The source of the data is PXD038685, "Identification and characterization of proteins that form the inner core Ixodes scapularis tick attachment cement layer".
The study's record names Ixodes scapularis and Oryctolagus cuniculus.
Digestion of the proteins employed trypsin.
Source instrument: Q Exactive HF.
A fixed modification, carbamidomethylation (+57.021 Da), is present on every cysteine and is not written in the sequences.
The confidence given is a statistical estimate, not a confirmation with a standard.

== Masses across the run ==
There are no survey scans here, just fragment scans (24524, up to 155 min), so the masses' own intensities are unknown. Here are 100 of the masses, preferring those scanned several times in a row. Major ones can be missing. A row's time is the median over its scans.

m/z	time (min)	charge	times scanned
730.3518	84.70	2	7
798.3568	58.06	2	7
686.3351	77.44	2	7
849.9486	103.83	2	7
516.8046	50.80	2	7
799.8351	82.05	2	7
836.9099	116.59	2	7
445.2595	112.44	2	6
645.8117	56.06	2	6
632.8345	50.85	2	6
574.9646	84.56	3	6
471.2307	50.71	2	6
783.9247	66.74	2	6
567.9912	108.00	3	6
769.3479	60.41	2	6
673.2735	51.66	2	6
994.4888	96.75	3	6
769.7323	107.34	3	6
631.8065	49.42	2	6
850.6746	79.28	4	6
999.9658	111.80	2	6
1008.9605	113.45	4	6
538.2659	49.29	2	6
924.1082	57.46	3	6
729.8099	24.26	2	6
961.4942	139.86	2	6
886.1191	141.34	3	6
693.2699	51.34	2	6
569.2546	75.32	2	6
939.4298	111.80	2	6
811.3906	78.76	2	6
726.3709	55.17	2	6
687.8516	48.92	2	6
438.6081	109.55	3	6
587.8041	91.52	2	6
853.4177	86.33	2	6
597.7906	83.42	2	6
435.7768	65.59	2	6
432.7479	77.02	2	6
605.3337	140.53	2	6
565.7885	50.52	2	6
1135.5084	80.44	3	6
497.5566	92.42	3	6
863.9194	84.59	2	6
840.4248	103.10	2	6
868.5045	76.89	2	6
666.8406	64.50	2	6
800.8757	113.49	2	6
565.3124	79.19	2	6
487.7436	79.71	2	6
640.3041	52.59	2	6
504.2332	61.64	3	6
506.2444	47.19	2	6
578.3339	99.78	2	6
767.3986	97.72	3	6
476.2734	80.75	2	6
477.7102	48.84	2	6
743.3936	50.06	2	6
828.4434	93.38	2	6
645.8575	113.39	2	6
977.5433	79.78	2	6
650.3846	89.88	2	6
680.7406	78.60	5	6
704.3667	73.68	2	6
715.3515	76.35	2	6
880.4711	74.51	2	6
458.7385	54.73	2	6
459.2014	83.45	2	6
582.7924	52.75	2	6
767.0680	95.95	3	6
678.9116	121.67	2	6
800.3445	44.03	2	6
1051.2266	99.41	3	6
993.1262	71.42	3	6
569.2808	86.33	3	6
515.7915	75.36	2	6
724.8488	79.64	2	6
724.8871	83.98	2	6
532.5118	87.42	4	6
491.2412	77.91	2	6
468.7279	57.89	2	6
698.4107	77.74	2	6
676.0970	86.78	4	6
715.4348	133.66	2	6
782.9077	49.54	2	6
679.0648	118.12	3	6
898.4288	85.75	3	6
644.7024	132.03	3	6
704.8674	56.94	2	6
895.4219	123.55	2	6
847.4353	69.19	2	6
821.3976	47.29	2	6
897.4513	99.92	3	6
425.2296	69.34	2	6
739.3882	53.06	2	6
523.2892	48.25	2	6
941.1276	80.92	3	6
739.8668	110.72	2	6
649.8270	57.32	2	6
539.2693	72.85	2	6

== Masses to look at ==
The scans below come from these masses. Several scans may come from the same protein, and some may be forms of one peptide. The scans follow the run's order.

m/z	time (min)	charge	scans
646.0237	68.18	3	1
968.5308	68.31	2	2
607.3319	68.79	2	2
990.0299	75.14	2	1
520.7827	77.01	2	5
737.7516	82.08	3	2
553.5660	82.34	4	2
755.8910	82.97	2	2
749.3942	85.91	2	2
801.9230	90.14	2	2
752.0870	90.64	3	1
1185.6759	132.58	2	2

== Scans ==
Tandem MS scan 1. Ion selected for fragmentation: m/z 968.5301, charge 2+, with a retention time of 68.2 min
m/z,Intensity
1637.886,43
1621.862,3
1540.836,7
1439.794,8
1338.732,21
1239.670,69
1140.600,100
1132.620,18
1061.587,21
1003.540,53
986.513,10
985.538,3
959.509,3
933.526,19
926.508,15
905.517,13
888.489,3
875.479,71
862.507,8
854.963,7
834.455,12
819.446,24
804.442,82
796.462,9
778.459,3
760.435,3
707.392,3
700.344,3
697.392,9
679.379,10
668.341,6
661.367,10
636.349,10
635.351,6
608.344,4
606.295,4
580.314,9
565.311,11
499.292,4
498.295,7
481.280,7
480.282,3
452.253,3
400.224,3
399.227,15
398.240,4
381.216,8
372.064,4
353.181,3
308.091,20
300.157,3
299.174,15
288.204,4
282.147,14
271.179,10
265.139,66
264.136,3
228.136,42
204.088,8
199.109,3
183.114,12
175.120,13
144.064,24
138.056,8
Best match: GAVAPTTVVHQAPAAYNLR (prob. 99%)
Assigned peaks: 175.120: y1, 288.204: y2, 565.311: y4, 636.349: y5, 707.392: y6, 804.442: y7, 875.479: y8, 1003.540: y9, 1140.600: y10, 1239.670: y11, 1338.732: y12, 1439.794: y13, 1540.836: y14, 1637.886: y15, 819.446: y15++, 854.963: y16++, 228.136: b3, 299.174: b4, 697.392: b8, 796.462: b9, 933.526: b10, 1061.587: b11, 1132.620: b12, 271.179: y2-NH3, 986.513: y9-NH3, 580.314: b7-H2O, 679.379: b8-H2O, 199.109: PT internal, 282.147: PTT-H2O internal, 300.157: PTT internal, 399.227: PTTV internal, 498.295: PTTVV internal

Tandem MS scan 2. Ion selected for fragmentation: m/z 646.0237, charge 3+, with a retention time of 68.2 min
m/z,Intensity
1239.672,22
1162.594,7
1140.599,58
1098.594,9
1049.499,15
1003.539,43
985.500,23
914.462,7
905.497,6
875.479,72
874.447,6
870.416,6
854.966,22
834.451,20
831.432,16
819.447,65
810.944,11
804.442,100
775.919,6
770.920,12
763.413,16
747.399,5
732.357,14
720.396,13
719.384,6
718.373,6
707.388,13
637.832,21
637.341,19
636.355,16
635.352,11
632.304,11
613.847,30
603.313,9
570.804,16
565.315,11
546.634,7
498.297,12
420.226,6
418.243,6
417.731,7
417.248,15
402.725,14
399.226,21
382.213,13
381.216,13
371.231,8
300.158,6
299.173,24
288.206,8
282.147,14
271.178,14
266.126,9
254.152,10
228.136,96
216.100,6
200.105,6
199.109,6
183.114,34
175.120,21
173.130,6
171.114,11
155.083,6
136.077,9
The same neutral mass as scan 1, in a different charge state and at about the same time. Recurring here: scan 1's y6, y7, y8, y9, y10, y11, y15++ and y16++.
Best match: GAVAPTTVVHQAPAAYNLR (prob. 99%)
Assigned peaks: 175.120: y1, 288.206: y2, 565.315: y4, 636.355: y5, 707.388: y6, 804.442: y7, 402.725: y7++, 875.479: y8, 1003.539: y9, 1140.599: y10, 570.804: y10++, 1239.672: y11, 720.396: y13++, 770.920: y14++, 819.447: y15++, 854.966: y16++, 228.136: b3, 299.173: b4, 271.178: y2-NH3, 171.114: AV internal, 199.109: PT internal, 200.105: QA internal, 266.126: HQ internal, 282.147: PTT-H2O internal, 300.158: PTT internal, 399.226: PTTV internal, 498.297: PTTVV internal, 635.352: PTTVVH internal, 136.077: immonium Y
Probable second peptide in the scan: KLAM[Oxidation]VEADLER/2 at m/z 645.84, with 417.248: y3, 603.313: y5, 732.357: y6, 831.432: y7, 1049.499: y9

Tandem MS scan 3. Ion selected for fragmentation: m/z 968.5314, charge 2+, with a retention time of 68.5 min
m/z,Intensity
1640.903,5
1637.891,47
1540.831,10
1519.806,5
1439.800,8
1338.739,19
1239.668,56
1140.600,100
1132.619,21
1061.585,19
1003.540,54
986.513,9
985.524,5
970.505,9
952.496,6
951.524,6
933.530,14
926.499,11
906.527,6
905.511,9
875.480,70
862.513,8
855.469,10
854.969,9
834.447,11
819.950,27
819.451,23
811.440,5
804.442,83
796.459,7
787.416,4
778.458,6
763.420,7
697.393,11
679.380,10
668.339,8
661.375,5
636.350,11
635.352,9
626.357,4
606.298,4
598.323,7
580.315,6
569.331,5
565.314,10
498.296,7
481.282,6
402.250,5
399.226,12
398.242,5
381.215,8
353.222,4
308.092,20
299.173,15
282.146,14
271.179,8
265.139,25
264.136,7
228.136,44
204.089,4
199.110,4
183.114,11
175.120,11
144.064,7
Same neutral mass as scan 2, at another charge and at about the same time. Shared peaks include that scan's y5, y7, y8, y9, y10, y11, y15++ and y16++.
Best match: GAVAPTTVVHQAPAAYNLR (prob. 99%)
Assigned peaks: 175.120: y1, 402.250: y3, 565.314: y4, 636.350: y5, 804.442: y7, 875.480: y8, 1003.540: y9, 1140.600: y10, 1239.668: y11, 1338.739: y12, 1540.831: y14, 1637.891: y15, 819.451: y15++, 854.969: y16++, 228.136: b3, 299.173: b4, 598.323: b7, 697.393: b8, 796.459: b9, 933.530: b10, 1061.585: b11, 1132.619: b12, 271.179: y2-NH3, 787.416: y7-NH3, 986.513: y9-NH3, 580.315: b7-H2O, 679.380: b8-H2O, 778.458: b9-H2O, 199.110: PT internal, 399.226: PTTV internal, 498.296: PTTVV internal, 635.352: PTTVVH internal, 819.950: y15++ isotope, 855.469: y16++ isotope

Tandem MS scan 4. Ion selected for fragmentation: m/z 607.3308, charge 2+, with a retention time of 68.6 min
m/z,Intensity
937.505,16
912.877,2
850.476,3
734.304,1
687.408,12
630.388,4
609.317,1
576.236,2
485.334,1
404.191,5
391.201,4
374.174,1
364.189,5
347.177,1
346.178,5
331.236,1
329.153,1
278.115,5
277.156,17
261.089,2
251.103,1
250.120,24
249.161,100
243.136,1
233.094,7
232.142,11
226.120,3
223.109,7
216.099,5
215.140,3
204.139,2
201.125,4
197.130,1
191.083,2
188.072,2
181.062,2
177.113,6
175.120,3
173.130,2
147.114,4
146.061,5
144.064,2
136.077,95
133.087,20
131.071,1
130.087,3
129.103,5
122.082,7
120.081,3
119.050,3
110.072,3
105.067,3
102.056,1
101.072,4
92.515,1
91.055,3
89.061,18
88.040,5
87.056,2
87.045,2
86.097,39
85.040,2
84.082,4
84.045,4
Best match: YISYGPTTAIK (prob. 99%)
Assigned peaks: 147.114: y1, 331.236: y3, 630.388: y6, 687.408: y7, 850.476: y8, 937.505: y9, 277.156: b2, 364.189: b3, 129.103: y1-H2O, 130.087: y1-NH3, 346.178: b3-H2O, 249.161: a2, 173.130: IS-CO internal, 201.125: IS internal, 223.109: SY-CO internal, 233.094: SY-H2O internal, 251.103: SY internal, 84.082: immonium K-NH3, 86.097: immonium L/I, 136.077: immonium Y

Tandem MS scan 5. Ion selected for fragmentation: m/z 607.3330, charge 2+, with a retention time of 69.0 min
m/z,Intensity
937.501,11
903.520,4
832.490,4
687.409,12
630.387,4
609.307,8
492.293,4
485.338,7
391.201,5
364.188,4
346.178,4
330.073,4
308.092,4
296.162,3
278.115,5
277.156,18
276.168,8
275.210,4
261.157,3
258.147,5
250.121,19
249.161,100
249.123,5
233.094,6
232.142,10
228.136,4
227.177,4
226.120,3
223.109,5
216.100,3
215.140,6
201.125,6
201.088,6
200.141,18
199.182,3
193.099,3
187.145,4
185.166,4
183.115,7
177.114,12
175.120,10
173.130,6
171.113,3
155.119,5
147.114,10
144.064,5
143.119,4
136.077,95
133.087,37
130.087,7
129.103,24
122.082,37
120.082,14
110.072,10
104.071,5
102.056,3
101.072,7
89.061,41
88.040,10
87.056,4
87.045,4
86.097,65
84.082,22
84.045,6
The same precursor as scan 4 and at about the same time. Recurring here: that scan's b2, b3, y1, y6, y7 and y9.
Best match: YISYGPTTAIK (prob. 95%)
Assigned peaks: 147.114: y1, 630.387: y6, 687.409: y7, 937.501: y9, 277.156: b2, 364.188: b3, 129.103: y1-H2O, 130.087: y1-NH3, 346.178: b3-H2O, 249.161: a2, 173.130: IS-CO internal, 183.115: IS-H2O internal, 201.125: IS internal, 84.082: immonium K-NH3, 86.097: immonium L/I, 136.077: immonium Y

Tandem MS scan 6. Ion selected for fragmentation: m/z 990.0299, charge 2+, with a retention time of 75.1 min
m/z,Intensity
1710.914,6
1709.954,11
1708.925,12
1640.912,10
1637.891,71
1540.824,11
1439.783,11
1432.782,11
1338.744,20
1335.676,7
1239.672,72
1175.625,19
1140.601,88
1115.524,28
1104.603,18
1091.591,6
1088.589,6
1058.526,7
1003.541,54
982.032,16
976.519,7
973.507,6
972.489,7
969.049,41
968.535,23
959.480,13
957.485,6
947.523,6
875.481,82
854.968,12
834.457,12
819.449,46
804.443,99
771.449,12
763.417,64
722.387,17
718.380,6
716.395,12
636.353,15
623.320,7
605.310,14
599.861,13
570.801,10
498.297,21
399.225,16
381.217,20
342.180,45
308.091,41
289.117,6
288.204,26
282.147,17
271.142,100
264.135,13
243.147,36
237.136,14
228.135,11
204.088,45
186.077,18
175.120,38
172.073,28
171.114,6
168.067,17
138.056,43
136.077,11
Relative to scan 2, the neutral mass is about 43.00 Da heavier. Recurring here: that scan's y7, y8, y9, y10, y10++, y11, y15++ and y16++.
Best match: [Carbamyl]-GAVAPTTVVHQAPAAYNLR (prob. 85%)
Assigned peaks: 175.120: y1, 288.204: y2, 636.353: y5, 804.443: y7, 875.481: y8, 1003.541: y9, 1140.601: y10, 570.801: y10++, 1239.672: y11, 1338.744: y12, 1439.783: y13, 1540.824: y14, 1637.891: y15, 819.449: y15++, 1708.925: y16, 854.968: y16++, 172.073: b2, 271.142: b3, 342.180: b4, 1175.625: b12, 623.320: b7-H2O, 722.387: b8-H2O, 243.147: a3, 171.114: AV internal, 228.135: NL internal, 237.136: VH internal, 399.225: PTTV internal, 498.297: PTTVV internal, 136.077: immonium Y

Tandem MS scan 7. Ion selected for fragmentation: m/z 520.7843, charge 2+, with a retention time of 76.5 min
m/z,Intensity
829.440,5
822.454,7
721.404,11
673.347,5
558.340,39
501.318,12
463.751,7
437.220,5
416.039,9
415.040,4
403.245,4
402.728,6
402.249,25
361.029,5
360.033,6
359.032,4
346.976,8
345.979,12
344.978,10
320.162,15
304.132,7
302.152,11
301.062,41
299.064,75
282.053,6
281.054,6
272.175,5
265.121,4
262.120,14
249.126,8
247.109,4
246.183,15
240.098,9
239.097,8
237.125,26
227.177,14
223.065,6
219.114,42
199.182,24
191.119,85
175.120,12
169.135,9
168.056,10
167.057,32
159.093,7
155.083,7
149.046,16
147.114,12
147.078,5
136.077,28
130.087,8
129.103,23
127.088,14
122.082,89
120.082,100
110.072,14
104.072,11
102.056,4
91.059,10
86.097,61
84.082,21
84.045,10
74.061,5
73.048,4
Best match: AFTYGVGGLR (prob. 99%)
Assigned peaks: 175.120: y1, 402.249: y4, 501.318: y5, 558.340: y6, 721.404: y7, 822.454: y8, 219.114: b2, 320.162: b3, 402.728: y8-H2O++, 302.152: b3-H2O, 191.119: a2, 237.125: TY-CO internal, 247.109: TY-H2O internal, 249.126: FT internal, 265.121: TY internal, 74.061: immonium T, 86.097: immonium L/I, 120.082: immonium F, 136.077: immonium Y

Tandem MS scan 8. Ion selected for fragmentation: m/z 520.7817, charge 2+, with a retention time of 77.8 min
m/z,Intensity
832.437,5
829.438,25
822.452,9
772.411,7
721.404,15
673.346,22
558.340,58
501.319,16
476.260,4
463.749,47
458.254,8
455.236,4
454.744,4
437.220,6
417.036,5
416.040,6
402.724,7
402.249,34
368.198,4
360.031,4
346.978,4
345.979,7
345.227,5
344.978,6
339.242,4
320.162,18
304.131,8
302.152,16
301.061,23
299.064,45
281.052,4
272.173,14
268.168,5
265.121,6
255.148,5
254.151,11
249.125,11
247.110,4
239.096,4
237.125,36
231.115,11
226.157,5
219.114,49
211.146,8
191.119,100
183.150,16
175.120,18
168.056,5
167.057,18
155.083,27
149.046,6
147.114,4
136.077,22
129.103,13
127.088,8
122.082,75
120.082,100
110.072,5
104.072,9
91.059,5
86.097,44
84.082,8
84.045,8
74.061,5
Same precursor as scan 7. Shared peaks include scan 7's b2, b3, y1, y4, y5, y6, y7 and y8.
Best match: AFTYGVGGLR (prob. 99%)
Assigned peaks: 175.120: y1, 345.227: y3, 402.249: y4, 501.319: y5, 558.340: y6, 721.404: y7, 822.452: y8, 219.114: b2, 320.162: b3, 402.724: y8-H2O++, 476.260: y9-H2O++, 302.152: b3-H2O, 191.119: a2, 231.115: FT-H2O internal, 237.125: TY-CO internal, 247.110: TY-H2O internal, 249.125: FT internal, 265.121: TY internal, 74.061: immonium T, 86.097: immonium L/I, 120.082: immonium F, 136.077: immonium Y
Probable second peptide in the scan: LPGVNTWPR/2 at m/z 520.29, with 211.146: b2, 268.168: b3, 272.173: y2, 458.254: y3, 673.346: y5, 772.411: y6, 829.438: y7

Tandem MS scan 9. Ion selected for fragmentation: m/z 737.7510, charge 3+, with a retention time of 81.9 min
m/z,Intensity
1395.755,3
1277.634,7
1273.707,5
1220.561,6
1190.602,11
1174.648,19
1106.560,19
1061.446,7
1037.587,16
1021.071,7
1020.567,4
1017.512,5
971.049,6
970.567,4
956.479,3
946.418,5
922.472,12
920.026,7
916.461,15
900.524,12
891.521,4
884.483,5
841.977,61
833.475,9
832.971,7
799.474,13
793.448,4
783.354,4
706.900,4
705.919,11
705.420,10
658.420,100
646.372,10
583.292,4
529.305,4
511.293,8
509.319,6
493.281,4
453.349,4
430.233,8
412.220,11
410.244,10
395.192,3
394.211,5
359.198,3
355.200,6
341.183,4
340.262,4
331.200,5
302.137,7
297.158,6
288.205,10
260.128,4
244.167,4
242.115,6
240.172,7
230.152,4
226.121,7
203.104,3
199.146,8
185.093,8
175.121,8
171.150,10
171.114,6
Best match: AVTTGVPGAALVHHTPTLAELR (prob. 99%)
Assigned peaks: 175.121: y1, 288.205: y2, 799.474: y7, 900.524: y8, 1037.587: y9, 1273.707: y11, 793.448: y15++, 841.977: y16++, 891.521: y17++, 920.026: y18++, 1021.071: y20++, 171.114: b2, 430.233: b5, 529.305: b6, 706.900: b15++, 1020.567: y9-NH3, 832.971: y16-H2O++, 833.475: y16-NH3++, 355.200: b4-H2O, 412.220: b5-H2O, 511.293: b6-H2O, 244.167: a3, 226.121: PGA internal, 242.115: TTG-H2O internal, 260.128: TTG internal, 297.158: PGAA internal, 359.198: VTTG internal, 410.244: PGAAL internal

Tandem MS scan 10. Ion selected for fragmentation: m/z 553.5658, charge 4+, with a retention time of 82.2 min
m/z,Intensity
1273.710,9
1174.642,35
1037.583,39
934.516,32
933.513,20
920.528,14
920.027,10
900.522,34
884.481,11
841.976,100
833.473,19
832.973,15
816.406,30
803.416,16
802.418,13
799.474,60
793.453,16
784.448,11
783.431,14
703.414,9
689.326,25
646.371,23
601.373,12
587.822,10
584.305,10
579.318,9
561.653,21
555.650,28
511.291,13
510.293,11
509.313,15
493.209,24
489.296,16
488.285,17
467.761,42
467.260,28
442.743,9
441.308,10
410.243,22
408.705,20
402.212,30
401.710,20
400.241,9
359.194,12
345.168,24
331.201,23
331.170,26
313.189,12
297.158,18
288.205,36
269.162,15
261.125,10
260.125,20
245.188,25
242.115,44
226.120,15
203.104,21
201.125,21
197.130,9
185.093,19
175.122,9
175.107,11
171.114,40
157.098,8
Same neutral mass as scan 9, in a different charge state and at about the same time. Shared peaks include scan 9's y2, y7, y8, y9, y11, y15++, y16++ and y18++.
Best match: AVTTGVPGAALVHHTPTLAELR (prob. 99%)
Assigned peaks: 175.122: y1, 288.205: y2, 488.285: y4, 601.373: y5, 799.474: y7, 400.241: y7++, 900.522: y8, 1037.583: y9, 1174.642: y10, 587.822: y10++, 1273.710: y11, 510.293: y14+++, 793.453: y15++, 841.976: y16++, 561.653: y16+++, 920.027: y18++, 171.114: b2, 579.318: y10-NH3++, 784.448: y15-H2O++, 832.973: y16-H2O++, 833.473: y16-NH3++, 511.291: b6-H2O, 920.528: b11-H2O, 157.098: GV internal, 175.107: TT-CO internal, 185.093: TT-H2O internal, 197.130: VP internal, 201.125: VT internal, 203.104: TT internal, 226.120: PGA internal, 242.115: TTG-H2O internal, 260.125: TTG internal, 297.158: PGAA internal, 313.189: GAAL internal, 359.194: VTTG internal, 410.243: PGAAL internal, 509.313: PGAALV internal

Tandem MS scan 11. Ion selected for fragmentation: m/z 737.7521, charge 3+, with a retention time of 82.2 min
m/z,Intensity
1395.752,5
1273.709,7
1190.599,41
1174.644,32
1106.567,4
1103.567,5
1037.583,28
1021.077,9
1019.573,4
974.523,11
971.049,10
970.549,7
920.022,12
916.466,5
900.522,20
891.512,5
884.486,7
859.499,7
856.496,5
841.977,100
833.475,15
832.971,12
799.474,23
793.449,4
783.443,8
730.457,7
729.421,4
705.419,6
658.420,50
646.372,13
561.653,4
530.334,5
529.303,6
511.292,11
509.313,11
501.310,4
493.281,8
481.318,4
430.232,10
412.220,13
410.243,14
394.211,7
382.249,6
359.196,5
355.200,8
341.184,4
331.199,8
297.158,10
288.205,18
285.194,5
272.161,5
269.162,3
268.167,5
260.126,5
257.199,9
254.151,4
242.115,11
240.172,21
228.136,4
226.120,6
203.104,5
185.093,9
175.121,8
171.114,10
The same neutral mass as scan 10, at another charge and at about the same time. Shared peaks include scan 10's y2, y7, y8, y9, y11, y15++, y16++ and y18++.
Best match: AVTTGVPGAALVHHTPTLAELR (prob. 98%)
Assigned peaks: 175.121: y1, 288.205: y2, 799.474: y7, 900.522: y8, 1037.583: y9, 1273.709: y11, 729.421: y13++, 793.449: y15++, 841.977: y16++, 891.512: y17++, 920.022: y18++, 970.549: y19++, 1021.077: y20++, 171.114: b2, 272.161: b3, 430.232: b5, 529.303: b6, 1019.573: y9-H2O, 832.971: y16-H2O++, 254.151: b3-H2O, 355.200: b4-H2O, 412.220: b5-H2O, 511.292: b6-H2O, 501.310: a6, 185.093: TT-H2O internal, 203.104: TT internal, 226.120: PGA internal, 242.115: TTG-H2O internal, 260.126: TTG internal, 297.158: PGAA internal, 359.196: VTTG internal, 410.243: PGAAL internal, 509.313: PGAALV internal, 833.475: y16-H2O++ isotope, 971.049: y19++ isotope

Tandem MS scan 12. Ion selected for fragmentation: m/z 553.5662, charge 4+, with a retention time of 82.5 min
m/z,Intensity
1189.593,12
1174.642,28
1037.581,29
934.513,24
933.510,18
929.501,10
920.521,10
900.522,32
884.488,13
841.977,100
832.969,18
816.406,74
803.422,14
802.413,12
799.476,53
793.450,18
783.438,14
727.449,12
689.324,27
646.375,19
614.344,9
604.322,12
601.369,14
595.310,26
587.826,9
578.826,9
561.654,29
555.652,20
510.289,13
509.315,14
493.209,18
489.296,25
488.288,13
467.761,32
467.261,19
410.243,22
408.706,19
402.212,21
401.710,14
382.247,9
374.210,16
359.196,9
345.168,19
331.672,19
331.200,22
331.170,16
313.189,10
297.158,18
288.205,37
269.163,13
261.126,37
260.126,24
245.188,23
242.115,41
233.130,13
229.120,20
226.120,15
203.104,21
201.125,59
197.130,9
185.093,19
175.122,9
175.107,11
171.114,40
Same neutral mass as scan 11, at another charge and at about the same time. Recurring here: that scan's b2, y1, y2, y7, y8, y9, y15++ and y16++.
Best match: AVTTGVPGAALVHHTPTLAELR (prob. 99%)
Assigned peaks: 175.122: y1, 288.205: y2, 488.288: y4, 601.369: y5, 799.476: y7, 900.522: y8, 1037.581: y9, 510.289: y14+++, 793.450: y15++, 841.977: y16++, 561.654: y16+++, 171.114: b2, 1174.642: b13, 587.826: b13++, 832.969: y16-H2O++, 920.521: b11-H2O, 578.826: b13-H2O++, 226.120: PGA internal, 242.115: TTG-H2O internal, 260.126: TTG internal, 297.158: PGAA internal, 313.189: GAAL internal, 359.196: VTTG internal, 410.243: PGAAL internal, 509.315: PGAALV internal

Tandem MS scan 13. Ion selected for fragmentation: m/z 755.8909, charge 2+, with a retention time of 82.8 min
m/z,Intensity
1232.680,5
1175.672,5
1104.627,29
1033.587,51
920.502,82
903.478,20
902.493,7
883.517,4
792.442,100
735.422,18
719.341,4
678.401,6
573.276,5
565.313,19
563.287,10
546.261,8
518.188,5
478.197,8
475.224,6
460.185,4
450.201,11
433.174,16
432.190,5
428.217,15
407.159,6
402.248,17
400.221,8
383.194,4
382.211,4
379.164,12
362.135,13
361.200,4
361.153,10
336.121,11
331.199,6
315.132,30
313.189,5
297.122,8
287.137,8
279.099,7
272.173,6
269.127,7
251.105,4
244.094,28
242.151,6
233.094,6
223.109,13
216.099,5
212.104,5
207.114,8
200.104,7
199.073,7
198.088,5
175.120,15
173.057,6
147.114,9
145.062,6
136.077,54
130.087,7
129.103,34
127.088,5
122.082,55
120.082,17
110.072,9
Best match: YN[Deamidated]GAALQGGLYGGLR (prob. 98%)
Assigned peaks: 175.120: y1, 402.248: y4, 565.313: y5, 678.401: y6, 735.422: y7, 792.442: y8, 920.502: y9, 1033.587: y10, 1104.627: y11, 1175.672: y12, 1232.680: y13, 279.099: b2, 336.121: b3, 407.159: b4, 478.197: b5, 719.341: b7, 903.478: y9-NH3, 460.185: b5-H2O, 573.276: b6-H2O, 251.105: a2, 379.164: a4, 450.201: a5, 145.062: N[Deamidated]G-CO internal, 173.057: N[Deamidated]G internal, 200.104: GAA internal, 242.151: LQ internal, 244.094: N[Deamidated]GA internal, 313.189: ALQ internal, 315.132: N[Deamidated]GAA internal, 136.077: immonium Y

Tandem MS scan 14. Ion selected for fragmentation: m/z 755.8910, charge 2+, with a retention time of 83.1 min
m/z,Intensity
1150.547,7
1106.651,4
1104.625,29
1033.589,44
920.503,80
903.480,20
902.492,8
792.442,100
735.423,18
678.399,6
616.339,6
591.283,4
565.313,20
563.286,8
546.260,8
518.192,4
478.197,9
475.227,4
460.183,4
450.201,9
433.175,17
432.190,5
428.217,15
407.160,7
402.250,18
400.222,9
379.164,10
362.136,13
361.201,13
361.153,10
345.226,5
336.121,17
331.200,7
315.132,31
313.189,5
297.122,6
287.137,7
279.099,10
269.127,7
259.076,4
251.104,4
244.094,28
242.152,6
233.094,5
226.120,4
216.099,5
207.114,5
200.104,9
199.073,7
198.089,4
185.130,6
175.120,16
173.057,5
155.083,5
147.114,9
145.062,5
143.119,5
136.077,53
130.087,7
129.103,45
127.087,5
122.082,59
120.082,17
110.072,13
The same precursor as scan 13 and at about the same time. The peaks in common include scan 13's y4, y5, y6, y7, y8, y9, y10 and y11.
Best match: YN[Deamidated]GAALQGGLYGGLR (prob. 98%)
Assigned peaks: 175.120: y1, 345.226: y3, 402.250: y4, 565.313: y5, 678.399: y6, 735.423: y7, 792.442: y8, 920.503: y9, 1033.589: y10, 1104.625: y11, 279.099: b2, 336.121: b3, 407.160: b4, 478.197: b5, 591.283: b6, 903.480: y9-NH3, 460.183: b5-H2O, 251.104: a2, 379.164: a4, 450.201: a5, 563.286: a6, 145.062: N[Deamidated]G-CO internal, 173.057: N[Deamidated]G internal, 185.130: AL internal, 200.104: GAA internal, 242.152: LQ internal, 244.094: N[Deamidated]GA internal, 313.189: ALQ internal, 315.132: N[Deamidated]GAA internal, 136.077: immonium Y

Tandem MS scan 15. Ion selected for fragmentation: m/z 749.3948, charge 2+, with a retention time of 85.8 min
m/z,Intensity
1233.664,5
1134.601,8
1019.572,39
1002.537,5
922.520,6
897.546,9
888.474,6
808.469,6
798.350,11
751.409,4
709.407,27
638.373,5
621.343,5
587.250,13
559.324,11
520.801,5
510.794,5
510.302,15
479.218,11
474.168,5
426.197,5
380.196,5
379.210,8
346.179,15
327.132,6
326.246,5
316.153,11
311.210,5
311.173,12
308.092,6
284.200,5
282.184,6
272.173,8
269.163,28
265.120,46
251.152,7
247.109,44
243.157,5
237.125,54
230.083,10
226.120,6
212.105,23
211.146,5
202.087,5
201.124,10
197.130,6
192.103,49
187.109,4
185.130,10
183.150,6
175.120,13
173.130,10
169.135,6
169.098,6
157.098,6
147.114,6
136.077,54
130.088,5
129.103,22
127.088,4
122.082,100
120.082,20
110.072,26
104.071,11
Best match: YTVDPNVAQLQHL (prob. 99%)
Assigned peaks: 269.163: y2, 510.302: y4, 638.373: y5, 709.407: y6, 808.469: y7, 922.520: y8, 1019.572: y9, 1134.601: y10, 1233.664: y11, 265.120: b2, 479.218: b4, 251.152: y2-H2O, 379.210: y3-H2O, 380.196: y3-NH3, 621.343: y5-NH3, 1002.537: y9-NH3, 247.109: b2-H2O, 346.179: b3-H2O, 237.125: a2, 173.130: TV-CO internal, 201.124: TV internal, 212.105: PN internal, 311.173: PNV internal, 316.153: TVD internal, 327.132: DPN internal, 110.072: immonium H, 136.077: immonium Y

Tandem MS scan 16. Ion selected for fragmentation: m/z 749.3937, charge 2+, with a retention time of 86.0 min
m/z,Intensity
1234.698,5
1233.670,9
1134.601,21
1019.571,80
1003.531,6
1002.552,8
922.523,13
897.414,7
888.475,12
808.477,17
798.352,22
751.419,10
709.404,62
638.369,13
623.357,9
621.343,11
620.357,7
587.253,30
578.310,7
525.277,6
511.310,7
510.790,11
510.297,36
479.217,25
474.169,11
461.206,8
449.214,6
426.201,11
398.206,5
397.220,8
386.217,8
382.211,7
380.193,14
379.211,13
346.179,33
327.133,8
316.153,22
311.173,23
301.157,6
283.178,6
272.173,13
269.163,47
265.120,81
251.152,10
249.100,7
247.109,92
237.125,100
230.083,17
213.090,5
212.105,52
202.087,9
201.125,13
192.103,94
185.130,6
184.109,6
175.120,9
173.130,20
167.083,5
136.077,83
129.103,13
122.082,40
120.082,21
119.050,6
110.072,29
Same precursor as scan 15 and at about the same time. Shared peaks include scan 15's y2, y5, y6, y7, y8, y9, y10 and y11.
Best match: YTVDPNVAQLQHL (prob. 99%)
Assigned peaks: 269.163: y2, 397.220: y3, 638.369: y5, 709.404: y6, 808.477: y7, 922.523: y8, 1019.571: y9, 1134.601: y10, 1233.670: y11, 265.120: b2, 479.217: b4, 251.152: y2-H2O, 379.211: y3-H2O, 380.193: y3-NH3, 621.343: y5-NH3, 1002.552: y9-NH3, 247.109: b2-H2O, 346.179: b3-H2O, 461.206: b4-H2O, 237.125: a2, 173.130: TV-CO internal, 184.109: PN-CO internal, 201.125: TV internal, 212.105: PN internal, 213.090: DP internal, 311.173: PNV internal, 316.153: TVD internal, 327.133: DPN internal, 382.211: PNVA internal, 426.201: VDPN internal, 623.357: PNVAQL internal, 110.072: immonium H, 136.077: immonium Y

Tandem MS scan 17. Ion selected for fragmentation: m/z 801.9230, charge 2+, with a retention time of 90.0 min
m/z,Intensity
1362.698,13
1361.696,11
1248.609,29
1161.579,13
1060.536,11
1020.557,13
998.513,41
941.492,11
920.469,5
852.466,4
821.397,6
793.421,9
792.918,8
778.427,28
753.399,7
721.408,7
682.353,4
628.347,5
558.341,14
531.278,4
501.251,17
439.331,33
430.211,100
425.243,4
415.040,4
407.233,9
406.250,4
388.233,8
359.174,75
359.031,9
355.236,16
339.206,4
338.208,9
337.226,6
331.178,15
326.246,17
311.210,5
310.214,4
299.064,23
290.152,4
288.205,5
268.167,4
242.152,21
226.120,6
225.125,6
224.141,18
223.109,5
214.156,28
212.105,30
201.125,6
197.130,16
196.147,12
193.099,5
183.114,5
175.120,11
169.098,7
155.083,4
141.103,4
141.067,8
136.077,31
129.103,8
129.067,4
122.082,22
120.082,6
Best match: QLISYGYGYGLGGVR (prob. 99%)
Assigned peaks: 175.120: y1, 388.233: y4, 558.341: y6, 721.408: y7, 778.427: y8, 941.492: y9, 998.513: y10, 1161.579: y11, 1248.609: y12, 1361.696: y13, 242.152: b2, 355.236: b3, 224.141: b2-H2O, 225.125: b2-NH3, 337.226: b3-H2O, 338.208: b3-NH3, 425.243: b4-NH3, 214.156: a2, 792.918: parent-H2O++, 136.077: immonium Y, 793.421: parent-H2O++ isotope, 1362.698: y13 isotope

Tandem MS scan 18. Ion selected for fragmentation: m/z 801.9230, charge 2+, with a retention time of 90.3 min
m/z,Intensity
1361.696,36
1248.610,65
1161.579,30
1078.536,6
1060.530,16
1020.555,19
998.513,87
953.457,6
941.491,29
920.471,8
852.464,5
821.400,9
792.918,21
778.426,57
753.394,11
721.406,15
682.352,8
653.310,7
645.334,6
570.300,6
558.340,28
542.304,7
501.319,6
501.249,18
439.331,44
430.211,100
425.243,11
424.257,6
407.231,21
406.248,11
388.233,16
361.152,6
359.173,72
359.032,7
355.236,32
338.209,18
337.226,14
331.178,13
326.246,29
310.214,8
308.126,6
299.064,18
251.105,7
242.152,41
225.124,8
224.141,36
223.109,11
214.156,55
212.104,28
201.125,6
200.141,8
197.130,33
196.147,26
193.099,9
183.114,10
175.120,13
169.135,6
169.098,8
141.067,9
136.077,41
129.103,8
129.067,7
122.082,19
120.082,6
The same precursor as scan 17 and at about the same time. Recurring here: scan 17's y6, y7, y8, y9, y10, y11, y12 and y13.
Best match: QLISYGYGYGLGGVR (prob. 99%)
Assigned peaks: 175.120: y1, 388.233: y4, 501.319: y5, 558.340: y6, 721.406: y7, 778.426: y8, 941.491: y9, 998.513: y10, 1161.579: y11, 1248.610: y12, 1361.696: y13, 242.152: b2, 355.236: b3, 224.141: b2-H2O, 225.124: b2-NH3, 337.226: b3-H2O, 338.209: b3-NH3, 424.257: b4-H2O, 425.243: b4-NH3, 645.334: b6-NH3, 214.156: a2, 792.918: parent-H2O++, 183.114: IS-H2O internal, 201.125: IS internal, 223.109: SY-CO internal, 251.105: SY internal, 308.126: SYG internal, 136.077: immonium Y

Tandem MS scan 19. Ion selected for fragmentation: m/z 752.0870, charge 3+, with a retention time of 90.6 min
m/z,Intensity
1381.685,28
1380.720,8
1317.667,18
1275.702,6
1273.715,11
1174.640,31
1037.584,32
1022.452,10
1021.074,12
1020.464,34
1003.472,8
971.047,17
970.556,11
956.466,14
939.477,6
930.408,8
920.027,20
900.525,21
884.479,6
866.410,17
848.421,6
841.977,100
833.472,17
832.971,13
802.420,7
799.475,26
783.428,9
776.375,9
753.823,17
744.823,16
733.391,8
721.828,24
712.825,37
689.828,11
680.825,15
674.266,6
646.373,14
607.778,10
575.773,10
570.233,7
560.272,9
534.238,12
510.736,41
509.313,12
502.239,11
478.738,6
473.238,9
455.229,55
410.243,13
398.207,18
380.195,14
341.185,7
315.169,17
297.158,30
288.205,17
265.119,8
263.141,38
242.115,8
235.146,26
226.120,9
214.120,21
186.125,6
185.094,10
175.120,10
Relative to scan 12, this peptide measures about 43.00 Da heavier. Recurring here: scan 12's y1, y2, y7, y8, y9 and y16++. Moved by the same mass: that scan's b2 to 214.120.
Best match: [Carbamyl]-AVTTGVPGAALVHHTPTLAELR (prob. 85%)
Assigned peaks: 175.120: y1, 288.205: y2, 799.475: y7, 900.525: y8, 1037.584: y9, 1174.640: y10, 1273.715: y11, 841.977: y16++, 920.027: y18++, 970.556: y19++, 1021.074: y20++, 214.120: b2, 315.169: b3, 473.238: b5, 832.971: y16-H2O++, 833.472: y16-NH3++, 297.158: b3-H2O, 398.207: b4-H2O, 455.229: b5-H2O, 186.125: a2, 226.120: PGA internal, 410.243: PGAAL internal, 509.313: PGAALV internal

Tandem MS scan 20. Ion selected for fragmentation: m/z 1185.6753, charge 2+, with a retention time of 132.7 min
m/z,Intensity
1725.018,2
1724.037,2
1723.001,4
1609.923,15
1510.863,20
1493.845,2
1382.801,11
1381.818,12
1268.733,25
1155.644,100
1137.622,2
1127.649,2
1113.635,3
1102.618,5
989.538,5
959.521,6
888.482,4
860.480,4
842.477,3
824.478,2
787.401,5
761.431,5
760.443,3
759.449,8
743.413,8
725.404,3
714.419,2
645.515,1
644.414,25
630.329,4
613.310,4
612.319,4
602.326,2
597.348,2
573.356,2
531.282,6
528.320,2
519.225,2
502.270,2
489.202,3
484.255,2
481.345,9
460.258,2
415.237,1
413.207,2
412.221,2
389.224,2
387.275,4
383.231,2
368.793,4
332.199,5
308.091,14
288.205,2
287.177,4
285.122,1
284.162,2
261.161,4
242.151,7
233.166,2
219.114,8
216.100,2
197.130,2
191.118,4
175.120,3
Best match: none found

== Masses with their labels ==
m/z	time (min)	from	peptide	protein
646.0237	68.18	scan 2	GAVAPTTVVHQAPAAYNLR	Uncharacterized protein (B7P7W2)
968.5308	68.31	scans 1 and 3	GAVAPTTVVHQAPAAYNLR	Uncharacterized protein (B7P7W2)
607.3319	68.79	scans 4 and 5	YISYGPTTAIK	Uncharacterized protein (B7P7W2)
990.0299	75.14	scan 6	[Carbamyl]-GAVAPTTVVHQAPAAYNLR	Uncharacterized protein (B7P7W2)
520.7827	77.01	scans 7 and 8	AFTYGVGGLR	Uncharacterized protein (B7P7W2)
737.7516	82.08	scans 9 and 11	AVTTGVPGAALVHHTPTLAELR	Uncharacterized protein (B7P7W2)
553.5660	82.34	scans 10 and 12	AVTTGVPGAALVHHTPTLAELR	Uncharacterized protein (B7P7W2)
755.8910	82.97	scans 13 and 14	YN[Deamidated]GAALQGGLYGGLR	Uncharacterized protein (B7P7W2)
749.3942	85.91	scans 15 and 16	YTVDPNVAQLQHL	Uncharacterized protein (B7P7W2)
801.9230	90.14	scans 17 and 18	QLISYGYGYGLGGVR	Uncharacterized protein (B7P7W2)
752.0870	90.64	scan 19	[Carbamyl]-AVTTGVPGAALVHHTPTLAELR	Uncharacterized protein (B7P7W2)
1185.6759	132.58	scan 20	unknown	-

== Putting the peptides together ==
- Scans 1, 2, 3, 4, 5, 6, 7, 8, 9, 10, 11, 12, 13, 14, 15, 16, 17, 18 and 19: 7 peptides of Uncharacterized protein (8025896, B7P7W2). These scans cover residues 506-530, 557-612 and 667-690 of its 692 residues.